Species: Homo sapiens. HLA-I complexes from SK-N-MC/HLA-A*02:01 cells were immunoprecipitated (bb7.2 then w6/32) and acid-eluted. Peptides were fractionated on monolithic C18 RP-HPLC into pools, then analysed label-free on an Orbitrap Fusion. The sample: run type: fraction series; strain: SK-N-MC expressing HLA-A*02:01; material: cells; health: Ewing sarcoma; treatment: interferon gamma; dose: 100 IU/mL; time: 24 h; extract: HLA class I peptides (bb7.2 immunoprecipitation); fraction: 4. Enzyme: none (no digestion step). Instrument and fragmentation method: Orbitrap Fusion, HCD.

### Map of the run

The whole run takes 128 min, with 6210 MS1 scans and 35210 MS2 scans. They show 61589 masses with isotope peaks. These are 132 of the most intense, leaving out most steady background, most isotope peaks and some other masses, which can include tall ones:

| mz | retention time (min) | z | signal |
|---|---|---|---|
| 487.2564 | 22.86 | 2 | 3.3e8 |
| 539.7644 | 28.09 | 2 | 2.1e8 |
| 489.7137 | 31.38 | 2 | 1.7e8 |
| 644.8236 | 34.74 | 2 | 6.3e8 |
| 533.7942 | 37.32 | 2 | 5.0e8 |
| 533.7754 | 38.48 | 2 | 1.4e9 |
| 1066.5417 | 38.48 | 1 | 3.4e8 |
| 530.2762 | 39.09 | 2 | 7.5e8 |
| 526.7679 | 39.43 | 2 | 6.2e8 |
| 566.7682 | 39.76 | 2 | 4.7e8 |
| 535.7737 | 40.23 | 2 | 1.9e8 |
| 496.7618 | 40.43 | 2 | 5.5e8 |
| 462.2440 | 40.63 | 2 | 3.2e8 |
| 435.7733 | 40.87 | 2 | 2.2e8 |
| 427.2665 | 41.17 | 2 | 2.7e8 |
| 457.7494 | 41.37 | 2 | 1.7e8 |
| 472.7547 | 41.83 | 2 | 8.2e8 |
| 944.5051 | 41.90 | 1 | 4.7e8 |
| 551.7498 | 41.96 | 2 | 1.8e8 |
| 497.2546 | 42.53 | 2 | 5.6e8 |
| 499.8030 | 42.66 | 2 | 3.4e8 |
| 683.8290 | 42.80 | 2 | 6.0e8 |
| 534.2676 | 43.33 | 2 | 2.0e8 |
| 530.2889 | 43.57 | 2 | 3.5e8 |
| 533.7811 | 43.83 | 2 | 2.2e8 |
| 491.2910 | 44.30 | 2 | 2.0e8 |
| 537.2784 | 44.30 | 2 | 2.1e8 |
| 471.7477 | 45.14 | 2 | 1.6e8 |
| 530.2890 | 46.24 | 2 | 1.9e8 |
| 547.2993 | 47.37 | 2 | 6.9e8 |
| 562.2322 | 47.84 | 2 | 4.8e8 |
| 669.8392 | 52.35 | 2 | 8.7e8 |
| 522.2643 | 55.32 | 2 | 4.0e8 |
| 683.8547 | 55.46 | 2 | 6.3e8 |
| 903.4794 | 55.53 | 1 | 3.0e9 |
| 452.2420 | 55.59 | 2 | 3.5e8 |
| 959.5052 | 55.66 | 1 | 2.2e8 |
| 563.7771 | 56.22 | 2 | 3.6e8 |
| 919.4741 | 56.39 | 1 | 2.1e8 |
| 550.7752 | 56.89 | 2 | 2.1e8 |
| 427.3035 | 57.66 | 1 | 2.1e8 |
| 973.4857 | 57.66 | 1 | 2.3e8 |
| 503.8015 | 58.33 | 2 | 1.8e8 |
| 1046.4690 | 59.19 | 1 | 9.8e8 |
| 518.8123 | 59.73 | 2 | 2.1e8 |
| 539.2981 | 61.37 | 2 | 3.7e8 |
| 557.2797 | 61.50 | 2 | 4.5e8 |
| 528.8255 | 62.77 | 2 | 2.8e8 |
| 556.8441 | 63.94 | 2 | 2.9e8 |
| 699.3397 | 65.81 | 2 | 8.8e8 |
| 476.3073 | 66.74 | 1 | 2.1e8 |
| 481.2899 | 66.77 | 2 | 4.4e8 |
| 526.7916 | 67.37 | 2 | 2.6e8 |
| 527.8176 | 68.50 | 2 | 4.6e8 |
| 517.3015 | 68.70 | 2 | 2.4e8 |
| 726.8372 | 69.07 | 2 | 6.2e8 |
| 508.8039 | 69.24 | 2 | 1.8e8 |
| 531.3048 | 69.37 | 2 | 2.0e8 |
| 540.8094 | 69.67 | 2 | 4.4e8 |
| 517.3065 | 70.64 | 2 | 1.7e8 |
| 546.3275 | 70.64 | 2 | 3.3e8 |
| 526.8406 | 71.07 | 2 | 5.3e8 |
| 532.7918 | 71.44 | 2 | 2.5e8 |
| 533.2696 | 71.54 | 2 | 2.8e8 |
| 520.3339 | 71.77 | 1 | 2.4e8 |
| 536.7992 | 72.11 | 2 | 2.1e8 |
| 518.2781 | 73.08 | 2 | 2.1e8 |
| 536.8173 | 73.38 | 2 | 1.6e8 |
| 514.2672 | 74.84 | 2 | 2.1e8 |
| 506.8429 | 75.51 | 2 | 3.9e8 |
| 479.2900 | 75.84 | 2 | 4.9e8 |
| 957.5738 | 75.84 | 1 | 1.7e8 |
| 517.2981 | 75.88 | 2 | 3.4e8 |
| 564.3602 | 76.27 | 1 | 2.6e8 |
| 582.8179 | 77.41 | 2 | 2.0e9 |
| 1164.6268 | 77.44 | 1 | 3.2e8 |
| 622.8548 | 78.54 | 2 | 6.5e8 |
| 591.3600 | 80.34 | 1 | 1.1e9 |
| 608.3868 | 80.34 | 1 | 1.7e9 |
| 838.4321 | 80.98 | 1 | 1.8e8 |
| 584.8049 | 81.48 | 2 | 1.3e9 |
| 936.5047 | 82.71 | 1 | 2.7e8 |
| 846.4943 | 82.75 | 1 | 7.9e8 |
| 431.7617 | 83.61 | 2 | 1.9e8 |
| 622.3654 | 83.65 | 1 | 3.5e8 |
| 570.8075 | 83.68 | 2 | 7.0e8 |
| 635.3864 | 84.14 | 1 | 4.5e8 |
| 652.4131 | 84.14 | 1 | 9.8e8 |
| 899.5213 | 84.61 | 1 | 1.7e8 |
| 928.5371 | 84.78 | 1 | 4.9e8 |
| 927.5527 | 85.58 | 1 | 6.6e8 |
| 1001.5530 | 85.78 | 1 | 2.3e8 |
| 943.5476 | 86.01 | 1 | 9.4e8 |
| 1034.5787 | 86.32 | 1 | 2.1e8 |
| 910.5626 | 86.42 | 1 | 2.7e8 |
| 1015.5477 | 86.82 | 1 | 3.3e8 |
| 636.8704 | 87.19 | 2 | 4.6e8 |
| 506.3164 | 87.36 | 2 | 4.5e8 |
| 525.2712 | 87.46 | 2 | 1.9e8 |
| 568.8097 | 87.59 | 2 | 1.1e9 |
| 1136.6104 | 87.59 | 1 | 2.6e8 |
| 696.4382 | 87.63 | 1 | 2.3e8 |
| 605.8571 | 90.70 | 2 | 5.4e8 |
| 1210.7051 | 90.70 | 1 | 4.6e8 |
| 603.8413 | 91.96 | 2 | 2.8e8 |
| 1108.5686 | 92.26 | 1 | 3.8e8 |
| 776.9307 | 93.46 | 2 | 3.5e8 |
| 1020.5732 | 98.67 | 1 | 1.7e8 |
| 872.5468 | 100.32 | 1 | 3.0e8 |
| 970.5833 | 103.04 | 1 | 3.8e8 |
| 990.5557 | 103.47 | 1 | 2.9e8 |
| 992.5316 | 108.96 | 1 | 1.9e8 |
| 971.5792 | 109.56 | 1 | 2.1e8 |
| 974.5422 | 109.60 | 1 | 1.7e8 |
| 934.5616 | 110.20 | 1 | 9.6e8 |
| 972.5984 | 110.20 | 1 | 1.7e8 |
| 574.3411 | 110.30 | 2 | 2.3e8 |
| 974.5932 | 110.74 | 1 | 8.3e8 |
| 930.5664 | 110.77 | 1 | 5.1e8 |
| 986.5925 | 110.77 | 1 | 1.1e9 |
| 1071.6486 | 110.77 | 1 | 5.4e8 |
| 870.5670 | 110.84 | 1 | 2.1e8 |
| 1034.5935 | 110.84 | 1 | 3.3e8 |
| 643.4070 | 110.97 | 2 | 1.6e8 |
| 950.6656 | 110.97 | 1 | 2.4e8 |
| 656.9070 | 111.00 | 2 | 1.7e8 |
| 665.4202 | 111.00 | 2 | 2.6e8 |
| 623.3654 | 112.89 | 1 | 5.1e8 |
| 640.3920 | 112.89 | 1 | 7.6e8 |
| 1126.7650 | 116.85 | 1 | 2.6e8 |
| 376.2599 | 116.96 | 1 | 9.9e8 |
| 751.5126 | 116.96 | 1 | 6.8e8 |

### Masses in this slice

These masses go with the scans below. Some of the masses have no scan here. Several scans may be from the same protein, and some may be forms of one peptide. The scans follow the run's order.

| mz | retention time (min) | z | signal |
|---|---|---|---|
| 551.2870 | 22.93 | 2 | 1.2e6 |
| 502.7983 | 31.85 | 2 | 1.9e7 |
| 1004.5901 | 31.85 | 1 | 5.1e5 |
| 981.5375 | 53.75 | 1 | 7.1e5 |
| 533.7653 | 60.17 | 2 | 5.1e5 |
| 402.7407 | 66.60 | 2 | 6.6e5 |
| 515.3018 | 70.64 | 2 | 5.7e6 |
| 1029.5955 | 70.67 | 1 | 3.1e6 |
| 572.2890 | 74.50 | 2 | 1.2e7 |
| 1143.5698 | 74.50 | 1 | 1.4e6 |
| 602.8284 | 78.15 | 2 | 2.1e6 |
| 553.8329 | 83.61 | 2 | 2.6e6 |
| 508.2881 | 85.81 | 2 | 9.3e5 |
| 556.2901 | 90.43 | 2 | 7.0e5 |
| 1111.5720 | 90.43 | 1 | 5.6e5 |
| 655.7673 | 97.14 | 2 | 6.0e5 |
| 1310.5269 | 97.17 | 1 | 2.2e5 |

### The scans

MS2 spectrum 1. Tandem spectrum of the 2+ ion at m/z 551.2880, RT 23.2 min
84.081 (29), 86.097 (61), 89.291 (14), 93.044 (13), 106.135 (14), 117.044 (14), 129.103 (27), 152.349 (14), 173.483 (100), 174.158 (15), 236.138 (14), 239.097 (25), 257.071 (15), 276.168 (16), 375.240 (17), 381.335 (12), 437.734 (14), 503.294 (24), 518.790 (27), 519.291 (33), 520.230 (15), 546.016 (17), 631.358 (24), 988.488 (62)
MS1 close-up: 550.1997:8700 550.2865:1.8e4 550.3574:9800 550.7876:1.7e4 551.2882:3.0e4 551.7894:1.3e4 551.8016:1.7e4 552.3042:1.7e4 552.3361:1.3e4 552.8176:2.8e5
What each peak is: nothing assigned
Best match: unidentified

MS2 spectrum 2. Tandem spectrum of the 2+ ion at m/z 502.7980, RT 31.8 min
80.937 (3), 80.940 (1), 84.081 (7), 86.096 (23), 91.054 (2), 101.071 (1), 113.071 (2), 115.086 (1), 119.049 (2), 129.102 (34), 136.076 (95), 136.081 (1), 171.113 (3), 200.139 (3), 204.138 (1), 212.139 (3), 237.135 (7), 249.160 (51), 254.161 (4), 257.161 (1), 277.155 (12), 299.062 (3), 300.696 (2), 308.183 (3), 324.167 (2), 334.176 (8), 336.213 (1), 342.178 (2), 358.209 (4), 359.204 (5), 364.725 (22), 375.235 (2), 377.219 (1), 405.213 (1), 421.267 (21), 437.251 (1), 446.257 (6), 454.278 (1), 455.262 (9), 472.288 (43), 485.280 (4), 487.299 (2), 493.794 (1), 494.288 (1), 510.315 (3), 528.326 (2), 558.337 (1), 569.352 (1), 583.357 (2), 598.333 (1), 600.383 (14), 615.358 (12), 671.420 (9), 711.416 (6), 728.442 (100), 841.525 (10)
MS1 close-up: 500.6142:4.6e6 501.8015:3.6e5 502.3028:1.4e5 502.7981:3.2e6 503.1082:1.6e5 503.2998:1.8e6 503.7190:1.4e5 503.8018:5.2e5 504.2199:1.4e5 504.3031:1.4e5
What each peak is:
y7: 728.442
imm Y: 136.076
a2: 249.160
y4: 472.288
imm L/I: 86.096
y7++: 364.725
y8++: 421.267
y5: 600.383
b2: 277.155
y8: 841.525
y6: 671.420
y4-NH3: 455.262
b3: 334.176
imm K-NH3: 84.081
y7-NH3: 711.416
y3-NH3: 358.209
internal PR: 254.161
internal AK: 200.139
internal LG: 171.113
y5-NH3: 583.357
y5++: 300.696
y3: 375.235
internal GAK: 257.161
b4: 405.213
b8++: 437.251
a4: 377.219
p-H2O++: 493.794
p-NH3++: 494.288
y4-H2O: 454.278
y6++: 336.213
Best match: YLGAKPRSL 99%
Source protein: RNA-binding protein 38 (RBM38, Q9H0Z9)

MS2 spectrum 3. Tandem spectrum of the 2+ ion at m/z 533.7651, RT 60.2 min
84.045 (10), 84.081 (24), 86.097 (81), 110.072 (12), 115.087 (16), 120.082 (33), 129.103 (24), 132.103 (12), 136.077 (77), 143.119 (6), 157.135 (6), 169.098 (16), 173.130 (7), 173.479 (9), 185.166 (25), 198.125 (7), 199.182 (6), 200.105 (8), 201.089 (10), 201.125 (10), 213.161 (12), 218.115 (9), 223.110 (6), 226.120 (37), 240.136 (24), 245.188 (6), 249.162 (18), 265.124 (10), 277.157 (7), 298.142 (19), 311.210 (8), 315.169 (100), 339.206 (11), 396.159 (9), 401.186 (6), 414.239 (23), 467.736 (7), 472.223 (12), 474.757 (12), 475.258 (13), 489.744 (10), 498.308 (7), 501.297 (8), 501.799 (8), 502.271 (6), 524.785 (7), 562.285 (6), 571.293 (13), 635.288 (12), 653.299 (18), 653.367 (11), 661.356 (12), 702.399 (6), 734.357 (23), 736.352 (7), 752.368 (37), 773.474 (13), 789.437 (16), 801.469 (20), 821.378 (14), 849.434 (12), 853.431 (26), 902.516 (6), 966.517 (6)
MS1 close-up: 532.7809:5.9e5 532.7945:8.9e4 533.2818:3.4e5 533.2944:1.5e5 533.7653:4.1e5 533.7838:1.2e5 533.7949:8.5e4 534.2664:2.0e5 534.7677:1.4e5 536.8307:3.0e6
What each peak is:
y3: 315.169
imm Y: 136.077
b7: 752.368
internal PAA: 240.136
y4: 414.239
b7-H2O: 734.357
y3-NH3: 298.142
b6: 653.299
b6-H2O: 635.288
y7: 653.367
internal PAAV: 339.206
y2-NH3: 201.089
imm Q-NH3: 84.045
y2: 218.115
b3-H2O: 396.159
y2-H2O: 200.105
a2: 223.110
Best match: YSYPAAVPQA 90%
Source protein: RNA-binding protein 38 (RBM38, Q9H0Z9)
Probable co-eluting peptide: VLFREGVM(+15.99)V, charge 2, m/z 533.29; its peaks: b2 213.161, y2 265.124, b6 702.399, b7 801.469, y7 853.431, y8 966.517

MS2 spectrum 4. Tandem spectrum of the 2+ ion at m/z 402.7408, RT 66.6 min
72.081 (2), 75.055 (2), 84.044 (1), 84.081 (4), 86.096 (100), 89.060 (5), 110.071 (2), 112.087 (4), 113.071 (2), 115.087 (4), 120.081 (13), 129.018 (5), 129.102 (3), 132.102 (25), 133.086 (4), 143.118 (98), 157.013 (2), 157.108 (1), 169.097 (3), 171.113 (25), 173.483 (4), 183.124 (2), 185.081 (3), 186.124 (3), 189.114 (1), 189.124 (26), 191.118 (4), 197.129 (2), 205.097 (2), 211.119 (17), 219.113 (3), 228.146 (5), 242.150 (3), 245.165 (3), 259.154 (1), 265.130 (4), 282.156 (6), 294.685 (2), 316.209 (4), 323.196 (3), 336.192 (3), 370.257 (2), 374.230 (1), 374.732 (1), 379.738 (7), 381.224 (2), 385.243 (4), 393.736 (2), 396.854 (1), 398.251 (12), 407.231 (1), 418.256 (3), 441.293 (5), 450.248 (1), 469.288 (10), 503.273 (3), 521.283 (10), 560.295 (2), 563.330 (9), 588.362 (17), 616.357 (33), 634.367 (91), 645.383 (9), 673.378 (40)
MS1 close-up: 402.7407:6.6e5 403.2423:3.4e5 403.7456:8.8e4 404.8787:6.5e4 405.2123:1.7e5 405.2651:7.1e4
What each peak is:
imm L/I: 86.096
a2: 143.118
y6: 634.367
b7: 673.378
b6: 616.357
y2: 189.124
b2: 171.113
y1: 132.102
a6: 588.362
imm F: 120.081
b4: 398.251
b5: 469.288
a7: 645.383
y5: 563.330
internal AR: 228.146
a5: 441.293
b4-NH3++: 191.118
imm R-NH3: 112.087
y3: 336.192
b3: 242.150
internal AF: 219.113
p-H2O++: 393.736
internal FG: 205.097
a4: 370.257
b4-NH3: 381.224
y4: 407.231
y7++: 374.230
Best match: GLARAFGI 99%
Source protein: Cyclin-dependent kinase 1 (CDK1, P06493) (or a close relative)

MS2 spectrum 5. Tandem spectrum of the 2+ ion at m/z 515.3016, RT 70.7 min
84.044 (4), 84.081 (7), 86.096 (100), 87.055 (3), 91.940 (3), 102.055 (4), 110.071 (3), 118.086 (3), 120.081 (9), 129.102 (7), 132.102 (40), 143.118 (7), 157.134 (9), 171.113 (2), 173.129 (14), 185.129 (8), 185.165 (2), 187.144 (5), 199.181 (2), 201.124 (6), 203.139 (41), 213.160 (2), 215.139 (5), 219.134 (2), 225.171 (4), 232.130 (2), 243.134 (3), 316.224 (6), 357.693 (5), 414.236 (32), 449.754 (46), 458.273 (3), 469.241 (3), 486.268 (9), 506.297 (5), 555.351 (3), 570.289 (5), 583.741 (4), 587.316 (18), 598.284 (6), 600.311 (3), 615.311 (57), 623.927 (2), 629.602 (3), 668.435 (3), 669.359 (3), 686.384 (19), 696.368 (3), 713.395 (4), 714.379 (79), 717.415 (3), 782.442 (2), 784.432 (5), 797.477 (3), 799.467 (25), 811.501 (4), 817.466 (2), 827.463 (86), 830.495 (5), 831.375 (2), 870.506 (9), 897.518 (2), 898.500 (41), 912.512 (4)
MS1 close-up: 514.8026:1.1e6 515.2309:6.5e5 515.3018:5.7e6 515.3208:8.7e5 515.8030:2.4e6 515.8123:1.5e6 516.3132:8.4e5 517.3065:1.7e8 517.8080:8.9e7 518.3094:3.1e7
What each peak is:
imm L/I: 86.096
b7: 827.463
b6: 714.379
b5: 615.311
b8++: 449.754
y2: 203.139
b8: 898.500
y1: 132.102
b7++: 414.236
a7: 799.467
a6: 686.384
a5: 587.316
internal LS-CO: 173.129
a8: 870.506
b4: 486.268
y2-H2O: 185.129
internal LS: 201.124
b5-NH3: 598.284
y3: 316.224
p-H2O++: 506.297
b6++: 357.693
imm E-H2O: 84.044
imm E: 102.055
a4: 458.273
b4-NH3: 469.241
b6-H2O: 696.368
internal VL: 213.160
internal VL-CO: 185.165
Best match: RLSEEVLAL 99%
Source protein: Rho GTPase-activating protein 39 (ARHGAP39, Q9C0H5)

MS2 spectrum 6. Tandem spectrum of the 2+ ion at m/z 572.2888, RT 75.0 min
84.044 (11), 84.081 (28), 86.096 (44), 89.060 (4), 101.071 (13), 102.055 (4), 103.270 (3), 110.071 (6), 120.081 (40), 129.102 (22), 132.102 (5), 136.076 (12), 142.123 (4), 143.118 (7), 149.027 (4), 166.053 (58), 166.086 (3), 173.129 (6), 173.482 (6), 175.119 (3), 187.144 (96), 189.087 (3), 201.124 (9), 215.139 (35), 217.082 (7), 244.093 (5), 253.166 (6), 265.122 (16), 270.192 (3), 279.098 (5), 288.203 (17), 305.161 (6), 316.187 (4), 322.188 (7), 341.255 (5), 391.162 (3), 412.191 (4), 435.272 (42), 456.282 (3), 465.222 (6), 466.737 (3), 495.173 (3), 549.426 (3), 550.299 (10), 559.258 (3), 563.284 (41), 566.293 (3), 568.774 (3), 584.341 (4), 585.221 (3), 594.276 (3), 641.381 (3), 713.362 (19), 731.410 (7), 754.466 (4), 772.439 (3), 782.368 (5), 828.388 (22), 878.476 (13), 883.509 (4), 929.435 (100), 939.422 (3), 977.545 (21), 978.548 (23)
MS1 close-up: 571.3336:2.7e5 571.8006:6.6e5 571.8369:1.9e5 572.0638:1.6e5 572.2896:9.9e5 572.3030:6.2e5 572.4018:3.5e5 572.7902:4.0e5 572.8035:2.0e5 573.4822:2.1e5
What each peak is:
y7: 929.435
a2: 187.144
imm L/I: 86.096
y3: 435.272
p-H2O++: 563.284
imm F: 120.081
b2: 215.139
y6: 828.388
y5: 713.362
imm Y: 136.076
y4: 550.299
y2: 322.188
internal TD: 217.082
y7++: 465.222
y2-NH3: 305.161
internal DY: 279.098
b3: 316.187
internal TDYD: 495.173
internal TD-CO: 189.087
b5: 594.276
y1: 166.086
internal IR: 270.192
Best match: TLTDYDIRF 99%
Source protein: Casein kinase II subunit alpha (CSNK2A1, P68400) (or a close relative)
Probable co-eluting peptide: KLVDQFFVM(+15.99), charge 2, m/z 571.80; its peaks: y1 166.053, y2 265.122, b3 341.255, y3 412.191, b4 456.282, y4 559.258, b5 584.341, b6 731.410, b7 878.476, b8 977.545

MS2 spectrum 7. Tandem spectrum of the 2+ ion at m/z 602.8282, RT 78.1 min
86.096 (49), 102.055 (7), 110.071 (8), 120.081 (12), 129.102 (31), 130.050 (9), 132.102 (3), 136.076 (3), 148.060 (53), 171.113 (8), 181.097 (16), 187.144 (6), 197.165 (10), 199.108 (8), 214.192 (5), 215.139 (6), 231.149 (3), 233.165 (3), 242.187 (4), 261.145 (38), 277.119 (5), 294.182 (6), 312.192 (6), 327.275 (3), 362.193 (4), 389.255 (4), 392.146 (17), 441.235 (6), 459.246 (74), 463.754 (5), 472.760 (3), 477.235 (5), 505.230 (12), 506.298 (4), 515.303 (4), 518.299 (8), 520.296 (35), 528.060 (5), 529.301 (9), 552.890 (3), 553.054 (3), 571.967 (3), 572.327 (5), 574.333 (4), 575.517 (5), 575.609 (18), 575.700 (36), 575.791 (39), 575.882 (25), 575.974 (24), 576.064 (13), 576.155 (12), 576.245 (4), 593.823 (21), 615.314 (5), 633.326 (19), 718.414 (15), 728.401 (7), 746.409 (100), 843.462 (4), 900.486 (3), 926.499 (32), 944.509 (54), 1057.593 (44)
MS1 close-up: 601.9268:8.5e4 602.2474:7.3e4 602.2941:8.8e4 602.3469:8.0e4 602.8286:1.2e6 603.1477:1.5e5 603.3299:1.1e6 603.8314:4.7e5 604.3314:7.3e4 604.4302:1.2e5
What each peak is:
b6: 746.409
y4: 459.246
b8: 944.509
y1: 148.060
imm L/I: 86.096
b9: 1057.593
y2: 261.145
b9-H2O++: 520.296
b8-H2O: 926.499
p-H2O++: 593.823
b5: 633.326
internal FED: 392.146
internal PT-H2O: 181.097
a6: 718.414
imm F: 120.081
internal IFED: 505.230
y1-H2O: 130.050
b9++: 529.301
internal PT: 199.108
internal PT-CO: 171.113
b4: 518.299
imm E: 102.055
b6-H2O: 728.401
internal TL-CO: 187.144
internal IPT-H2O: 294.182
y4-H2O: 441.235
internal TL: 215.139
internal IPT: 312.192
internal FE: 277.119
y5: 572.327
b5-H2O: 615.314
a2: 214.192
b8-H2O++: 463.754
b7: 843.462
y3: 362.193
b3: 389.255
b2: 242.187
b8++: 472.760
Best match: KIFEDIPTLE 99%
Source protein: Gamma-interferon-inducible protein 16 (IFI16, Q16666)

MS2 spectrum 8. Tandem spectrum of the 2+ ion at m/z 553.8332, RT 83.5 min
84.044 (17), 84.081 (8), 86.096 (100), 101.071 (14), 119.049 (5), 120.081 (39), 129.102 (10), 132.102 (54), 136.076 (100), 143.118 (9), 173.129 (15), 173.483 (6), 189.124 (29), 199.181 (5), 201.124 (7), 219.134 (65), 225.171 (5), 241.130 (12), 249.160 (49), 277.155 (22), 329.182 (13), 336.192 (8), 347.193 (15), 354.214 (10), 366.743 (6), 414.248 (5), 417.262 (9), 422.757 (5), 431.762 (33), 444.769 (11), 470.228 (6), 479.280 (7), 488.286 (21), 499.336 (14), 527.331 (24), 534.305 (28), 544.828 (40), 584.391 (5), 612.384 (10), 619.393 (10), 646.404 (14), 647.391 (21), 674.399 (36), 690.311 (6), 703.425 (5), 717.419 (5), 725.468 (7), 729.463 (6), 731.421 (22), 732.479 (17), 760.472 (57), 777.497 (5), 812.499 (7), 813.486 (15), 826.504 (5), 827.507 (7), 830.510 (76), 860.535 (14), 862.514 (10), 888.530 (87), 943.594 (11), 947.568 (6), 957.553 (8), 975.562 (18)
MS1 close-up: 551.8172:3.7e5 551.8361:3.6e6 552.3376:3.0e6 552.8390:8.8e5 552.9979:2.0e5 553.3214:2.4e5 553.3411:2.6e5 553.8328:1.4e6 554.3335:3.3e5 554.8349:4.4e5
What each peak is:
imm L/I: 86.096
imm Y: 136.076
b7: 888.530
y7: 830.510
y2: 219.134
b6: 760.472
y1: 132.102
a2: 249.160
p-H2O++: 544.828
b4: 534.305
b2: 277.155
b5: 647.391
b8++: 488.286
b8: 975.562
imm Q-NH3: 84.044
a6: 732.479
y3: 347.193
y7-NH3: 813.486
imm Q: 101.071
a7: 860.535
y3-H2O: 329.182
y8: 943.594
b7++: 444.769
a5: 619.393
b8-H2O: 957.553
y7-H2O: 812.499
y2-H2O: 201.124
b8-H2O++: 479.280
y6: 729.463
a8: 947.568
Best match: YLTRLLQSL 99%
Source protein: Nucleoporin NUP188 (NUP188, Q5SRE5)

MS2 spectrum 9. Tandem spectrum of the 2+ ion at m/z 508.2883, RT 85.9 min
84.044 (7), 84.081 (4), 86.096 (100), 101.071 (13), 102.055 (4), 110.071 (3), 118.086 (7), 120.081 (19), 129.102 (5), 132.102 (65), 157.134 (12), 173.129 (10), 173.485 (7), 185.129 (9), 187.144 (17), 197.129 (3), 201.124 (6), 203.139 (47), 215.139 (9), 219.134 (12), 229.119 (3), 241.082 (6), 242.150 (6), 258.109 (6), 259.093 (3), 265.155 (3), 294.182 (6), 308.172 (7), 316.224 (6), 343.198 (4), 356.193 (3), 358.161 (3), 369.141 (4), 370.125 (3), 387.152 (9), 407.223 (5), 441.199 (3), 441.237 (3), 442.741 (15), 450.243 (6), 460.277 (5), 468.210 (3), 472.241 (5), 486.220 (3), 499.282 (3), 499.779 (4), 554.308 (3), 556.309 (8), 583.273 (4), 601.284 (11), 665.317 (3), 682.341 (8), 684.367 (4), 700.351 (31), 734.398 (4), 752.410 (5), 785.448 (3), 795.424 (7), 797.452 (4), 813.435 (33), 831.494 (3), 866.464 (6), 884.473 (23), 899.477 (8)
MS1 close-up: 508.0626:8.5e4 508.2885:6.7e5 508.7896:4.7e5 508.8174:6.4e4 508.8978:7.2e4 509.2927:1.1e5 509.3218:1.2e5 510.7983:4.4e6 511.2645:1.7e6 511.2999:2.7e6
What each peak is:
imm L/I: 86.096
y1: 132.102
y2: 203.139
b7: 813.435
b6: 700.351
b8: 884.473
a2: 187.144
imm Q: 101.071
b5: 601.284
y2-H2O: 185.129
internal QEE: 387.152
b2: 215.139
b6-H2O: 682.341
b7-H2O: 795.424
imm E-H2O: 84.044
internal QE: 258.109
b8-H2O: 866.464
internal LQ: 242.150
internal EV-CO: 201.124
internal EE-H2O: 241.082
y3: 316.224
b4: 472.241
b5-H2O: 583.273
imm E: 102.055
b3: 343.198
internal QEE-H2O: 369.141
p-NH3++: 499.779
internal QEEV: 486.220
internal EE: 259.093
internal EEV: 358.161
b2-H2O: 197.129
internal EV: 229.119
p-H2O++: 499.282
Best match: TLQEEVIAL 99%
Source protein: Nucleoporin NUP188 (NUP188, Q5SRE5)

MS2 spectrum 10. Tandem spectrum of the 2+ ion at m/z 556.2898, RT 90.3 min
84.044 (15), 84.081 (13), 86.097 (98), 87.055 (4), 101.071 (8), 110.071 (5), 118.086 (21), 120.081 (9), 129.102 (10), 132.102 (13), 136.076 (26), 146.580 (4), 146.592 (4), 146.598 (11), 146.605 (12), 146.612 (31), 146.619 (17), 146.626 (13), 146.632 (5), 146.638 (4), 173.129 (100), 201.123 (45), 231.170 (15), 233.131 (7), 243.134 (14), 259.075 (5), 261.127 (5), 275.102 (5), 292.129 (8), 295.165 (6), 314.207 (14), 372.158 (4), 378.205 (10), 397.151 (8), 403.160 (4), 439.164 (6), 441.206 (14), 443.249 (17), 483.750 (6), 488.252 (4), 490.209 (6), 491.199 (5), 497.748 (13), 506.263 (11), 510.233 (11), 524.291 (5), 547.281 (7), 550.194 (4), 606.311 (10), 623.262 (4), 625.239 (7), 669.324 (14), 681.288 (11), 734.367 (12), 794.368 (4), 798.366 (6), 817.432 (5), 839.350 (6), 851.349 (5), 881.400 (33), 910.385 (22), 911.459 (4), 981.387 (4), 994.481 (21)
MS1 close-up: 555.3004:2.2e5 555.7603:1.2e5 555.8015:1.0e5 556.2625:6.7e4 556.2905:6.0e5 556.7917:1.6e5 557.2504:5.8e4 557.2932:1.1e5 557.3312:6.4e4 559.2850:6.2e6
What each peak is:
a2: 173.129
imm L/I: 86.097
b2: 201.123
b7: 881.400
imm Y: 136.076
y1: 118.086
b8: 994.481
b4: 443.249
imm E-H2O: 84.044
y2: 231.170
b3: 314.207
y5: 669.324
internal LE: 243.134
b6: 734.367
y4: 506.263
y3: 378.205
b5: 606.311
internal YQ: 292.129
imm Q: 101.071
internal M(+15.99)L-CO: 233.131
p-H2O++: 547.281
y6: 798.366
internal YQM(+15.99): 439.164
p-CH4SO++: 524.291
internal M(+15.99)L: 261.127
y4-H2O: 488.252
y7: 911.459
Best match: SLLEYQM(+15.99)LV 99%
Source protein: Nucleoporin NUP188 (NUP188, Q5SRE5)

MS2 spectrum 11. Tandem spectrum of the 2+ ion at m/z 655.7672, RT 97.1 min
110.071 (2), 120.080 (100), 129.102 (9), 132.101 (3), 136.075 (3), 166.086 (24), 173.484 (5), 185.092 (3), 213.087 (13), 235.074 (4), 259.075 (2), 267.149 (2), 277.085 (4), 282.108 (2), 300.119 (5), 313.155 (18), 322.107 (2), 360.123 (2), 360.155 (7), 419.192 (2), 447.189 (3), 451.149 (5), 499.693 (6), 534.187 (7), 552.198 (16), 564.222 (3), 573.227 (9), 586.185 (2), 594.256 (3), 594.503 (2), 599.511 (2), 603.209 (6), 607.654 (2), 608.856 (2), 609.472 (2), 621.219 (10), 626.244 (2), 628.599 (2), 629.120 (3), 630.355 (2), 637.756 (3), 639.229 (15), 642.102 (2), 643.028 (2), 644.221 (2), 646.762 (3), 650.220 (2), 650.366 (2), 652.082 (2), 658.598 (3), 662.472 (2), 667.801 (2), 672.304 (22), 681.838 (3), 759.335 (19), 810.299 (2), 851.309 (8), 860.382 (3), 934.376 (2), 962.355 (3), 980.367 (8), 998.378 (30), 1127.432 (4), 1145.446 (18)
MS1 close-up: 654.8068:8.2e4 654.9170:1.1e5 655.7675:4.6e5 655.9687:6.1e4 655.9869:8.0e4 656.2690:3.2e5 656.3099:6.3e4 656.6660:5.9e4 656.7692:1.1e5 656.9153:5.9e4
What each peak is:
imm F: 120.080
b9: 998.378
y1: 166.086
y5: 672.304
y6: 759.335
y2: 313.155
b10: 1145.446
b5: 552.198
b6: 639.229
internal PD: 213.087
b6-H2O: 621.219
b9-H2O: 980.367
b8: 851.309
b5-H2O: 534.187
internal PDF: 360.155
internal SPD: 300.119
b4: 451.149
internal M(+15.99)E: 277.085
b10-H2O: 1127.432
internal SM(+15.99): 235.074
internal SPDF: 447.189
internal SP: 185.092
y7: 860.382
p-H2O++: 646.762
b3: 322.107
internal M(+15.99)E-H2O: 259.075
internal SPD-H2O: 282.108
b9-CH4SO: 934.376
Best match: SSM(+15.99)ETSPDFFF 99%
Source protein: Gamma-interferon-inducible protein 16 (IFI16, Q16666)

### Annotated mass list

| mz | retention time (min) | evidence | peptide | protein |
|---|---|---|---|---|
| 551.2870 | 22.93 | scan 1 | unknown | - |
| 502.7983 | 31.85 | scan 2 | YLGAKPRSL | RBM38 |
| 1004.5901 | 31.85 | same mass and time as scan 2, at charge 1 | YLGAKPRSL | RBM38 |
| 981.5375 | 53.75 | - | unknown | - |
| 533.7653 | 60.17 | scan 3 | YSYPAAVPQA | RBM38 |
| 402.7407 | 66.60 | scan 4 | GLARAFGI | CDK1 (or a close relative) |
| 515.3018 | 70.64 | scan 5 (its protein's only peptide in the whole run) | RLSEEVLAL | ARHGAP39 (rests on one peptide) |
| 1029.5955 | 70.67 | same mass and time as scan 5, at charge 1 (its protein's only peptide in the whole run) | RLSEEVLAL | ARHGAP39 (rests on one peptide) |
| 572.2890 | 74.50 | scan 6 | TLTDYDIRF | CSNK2A1 (or a close relative) |
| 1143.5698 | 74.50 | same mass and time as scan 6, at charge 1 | TLTDYDIRF | CSNK2A1 (or a close relative) |
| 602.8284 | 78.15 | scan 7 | KIFEDIPTLE | IFI16 |
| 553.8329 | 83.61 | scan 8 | YLTRLLQSL | NUP188 |
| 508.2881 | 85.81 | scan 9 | TLQEEVIAL | NUP188 |
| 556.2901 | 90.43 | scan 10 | SLLEYQM(+15.99)LV | NUP188 |
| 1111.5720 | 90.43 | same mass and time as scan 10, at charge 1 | SLLEYQM(+15.99)LV | NUP188 |
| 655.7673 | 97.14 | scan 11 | SSM(+15.99)ETSPDFFF | IFI16 |
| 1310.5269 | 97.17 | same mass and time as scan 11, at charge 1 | SSM(+15.99)ETSPDFFF | IFI16 |

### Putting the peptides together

- Scans 2 and 3: 2 peptides of RNA-binding protein 38 (RBM38, Q9H0Z9). These scans cover residues 110-118 and 205-214 of its 239 residues.
- Scans 7 and 11: 2 peptides of Gamma-interferon-inducible protein 16 (IFI16, Q16666). These scans cover residues 67-76 and 775-785 of its 785 residues.
- Scans 8, 9 and 10: 3 peptides of Nucleoporin NUP188 (NUP188, Q5SRE5). These scans cover residues 357-365, 1096-1104 and 1237-1245 of its 1749 residues.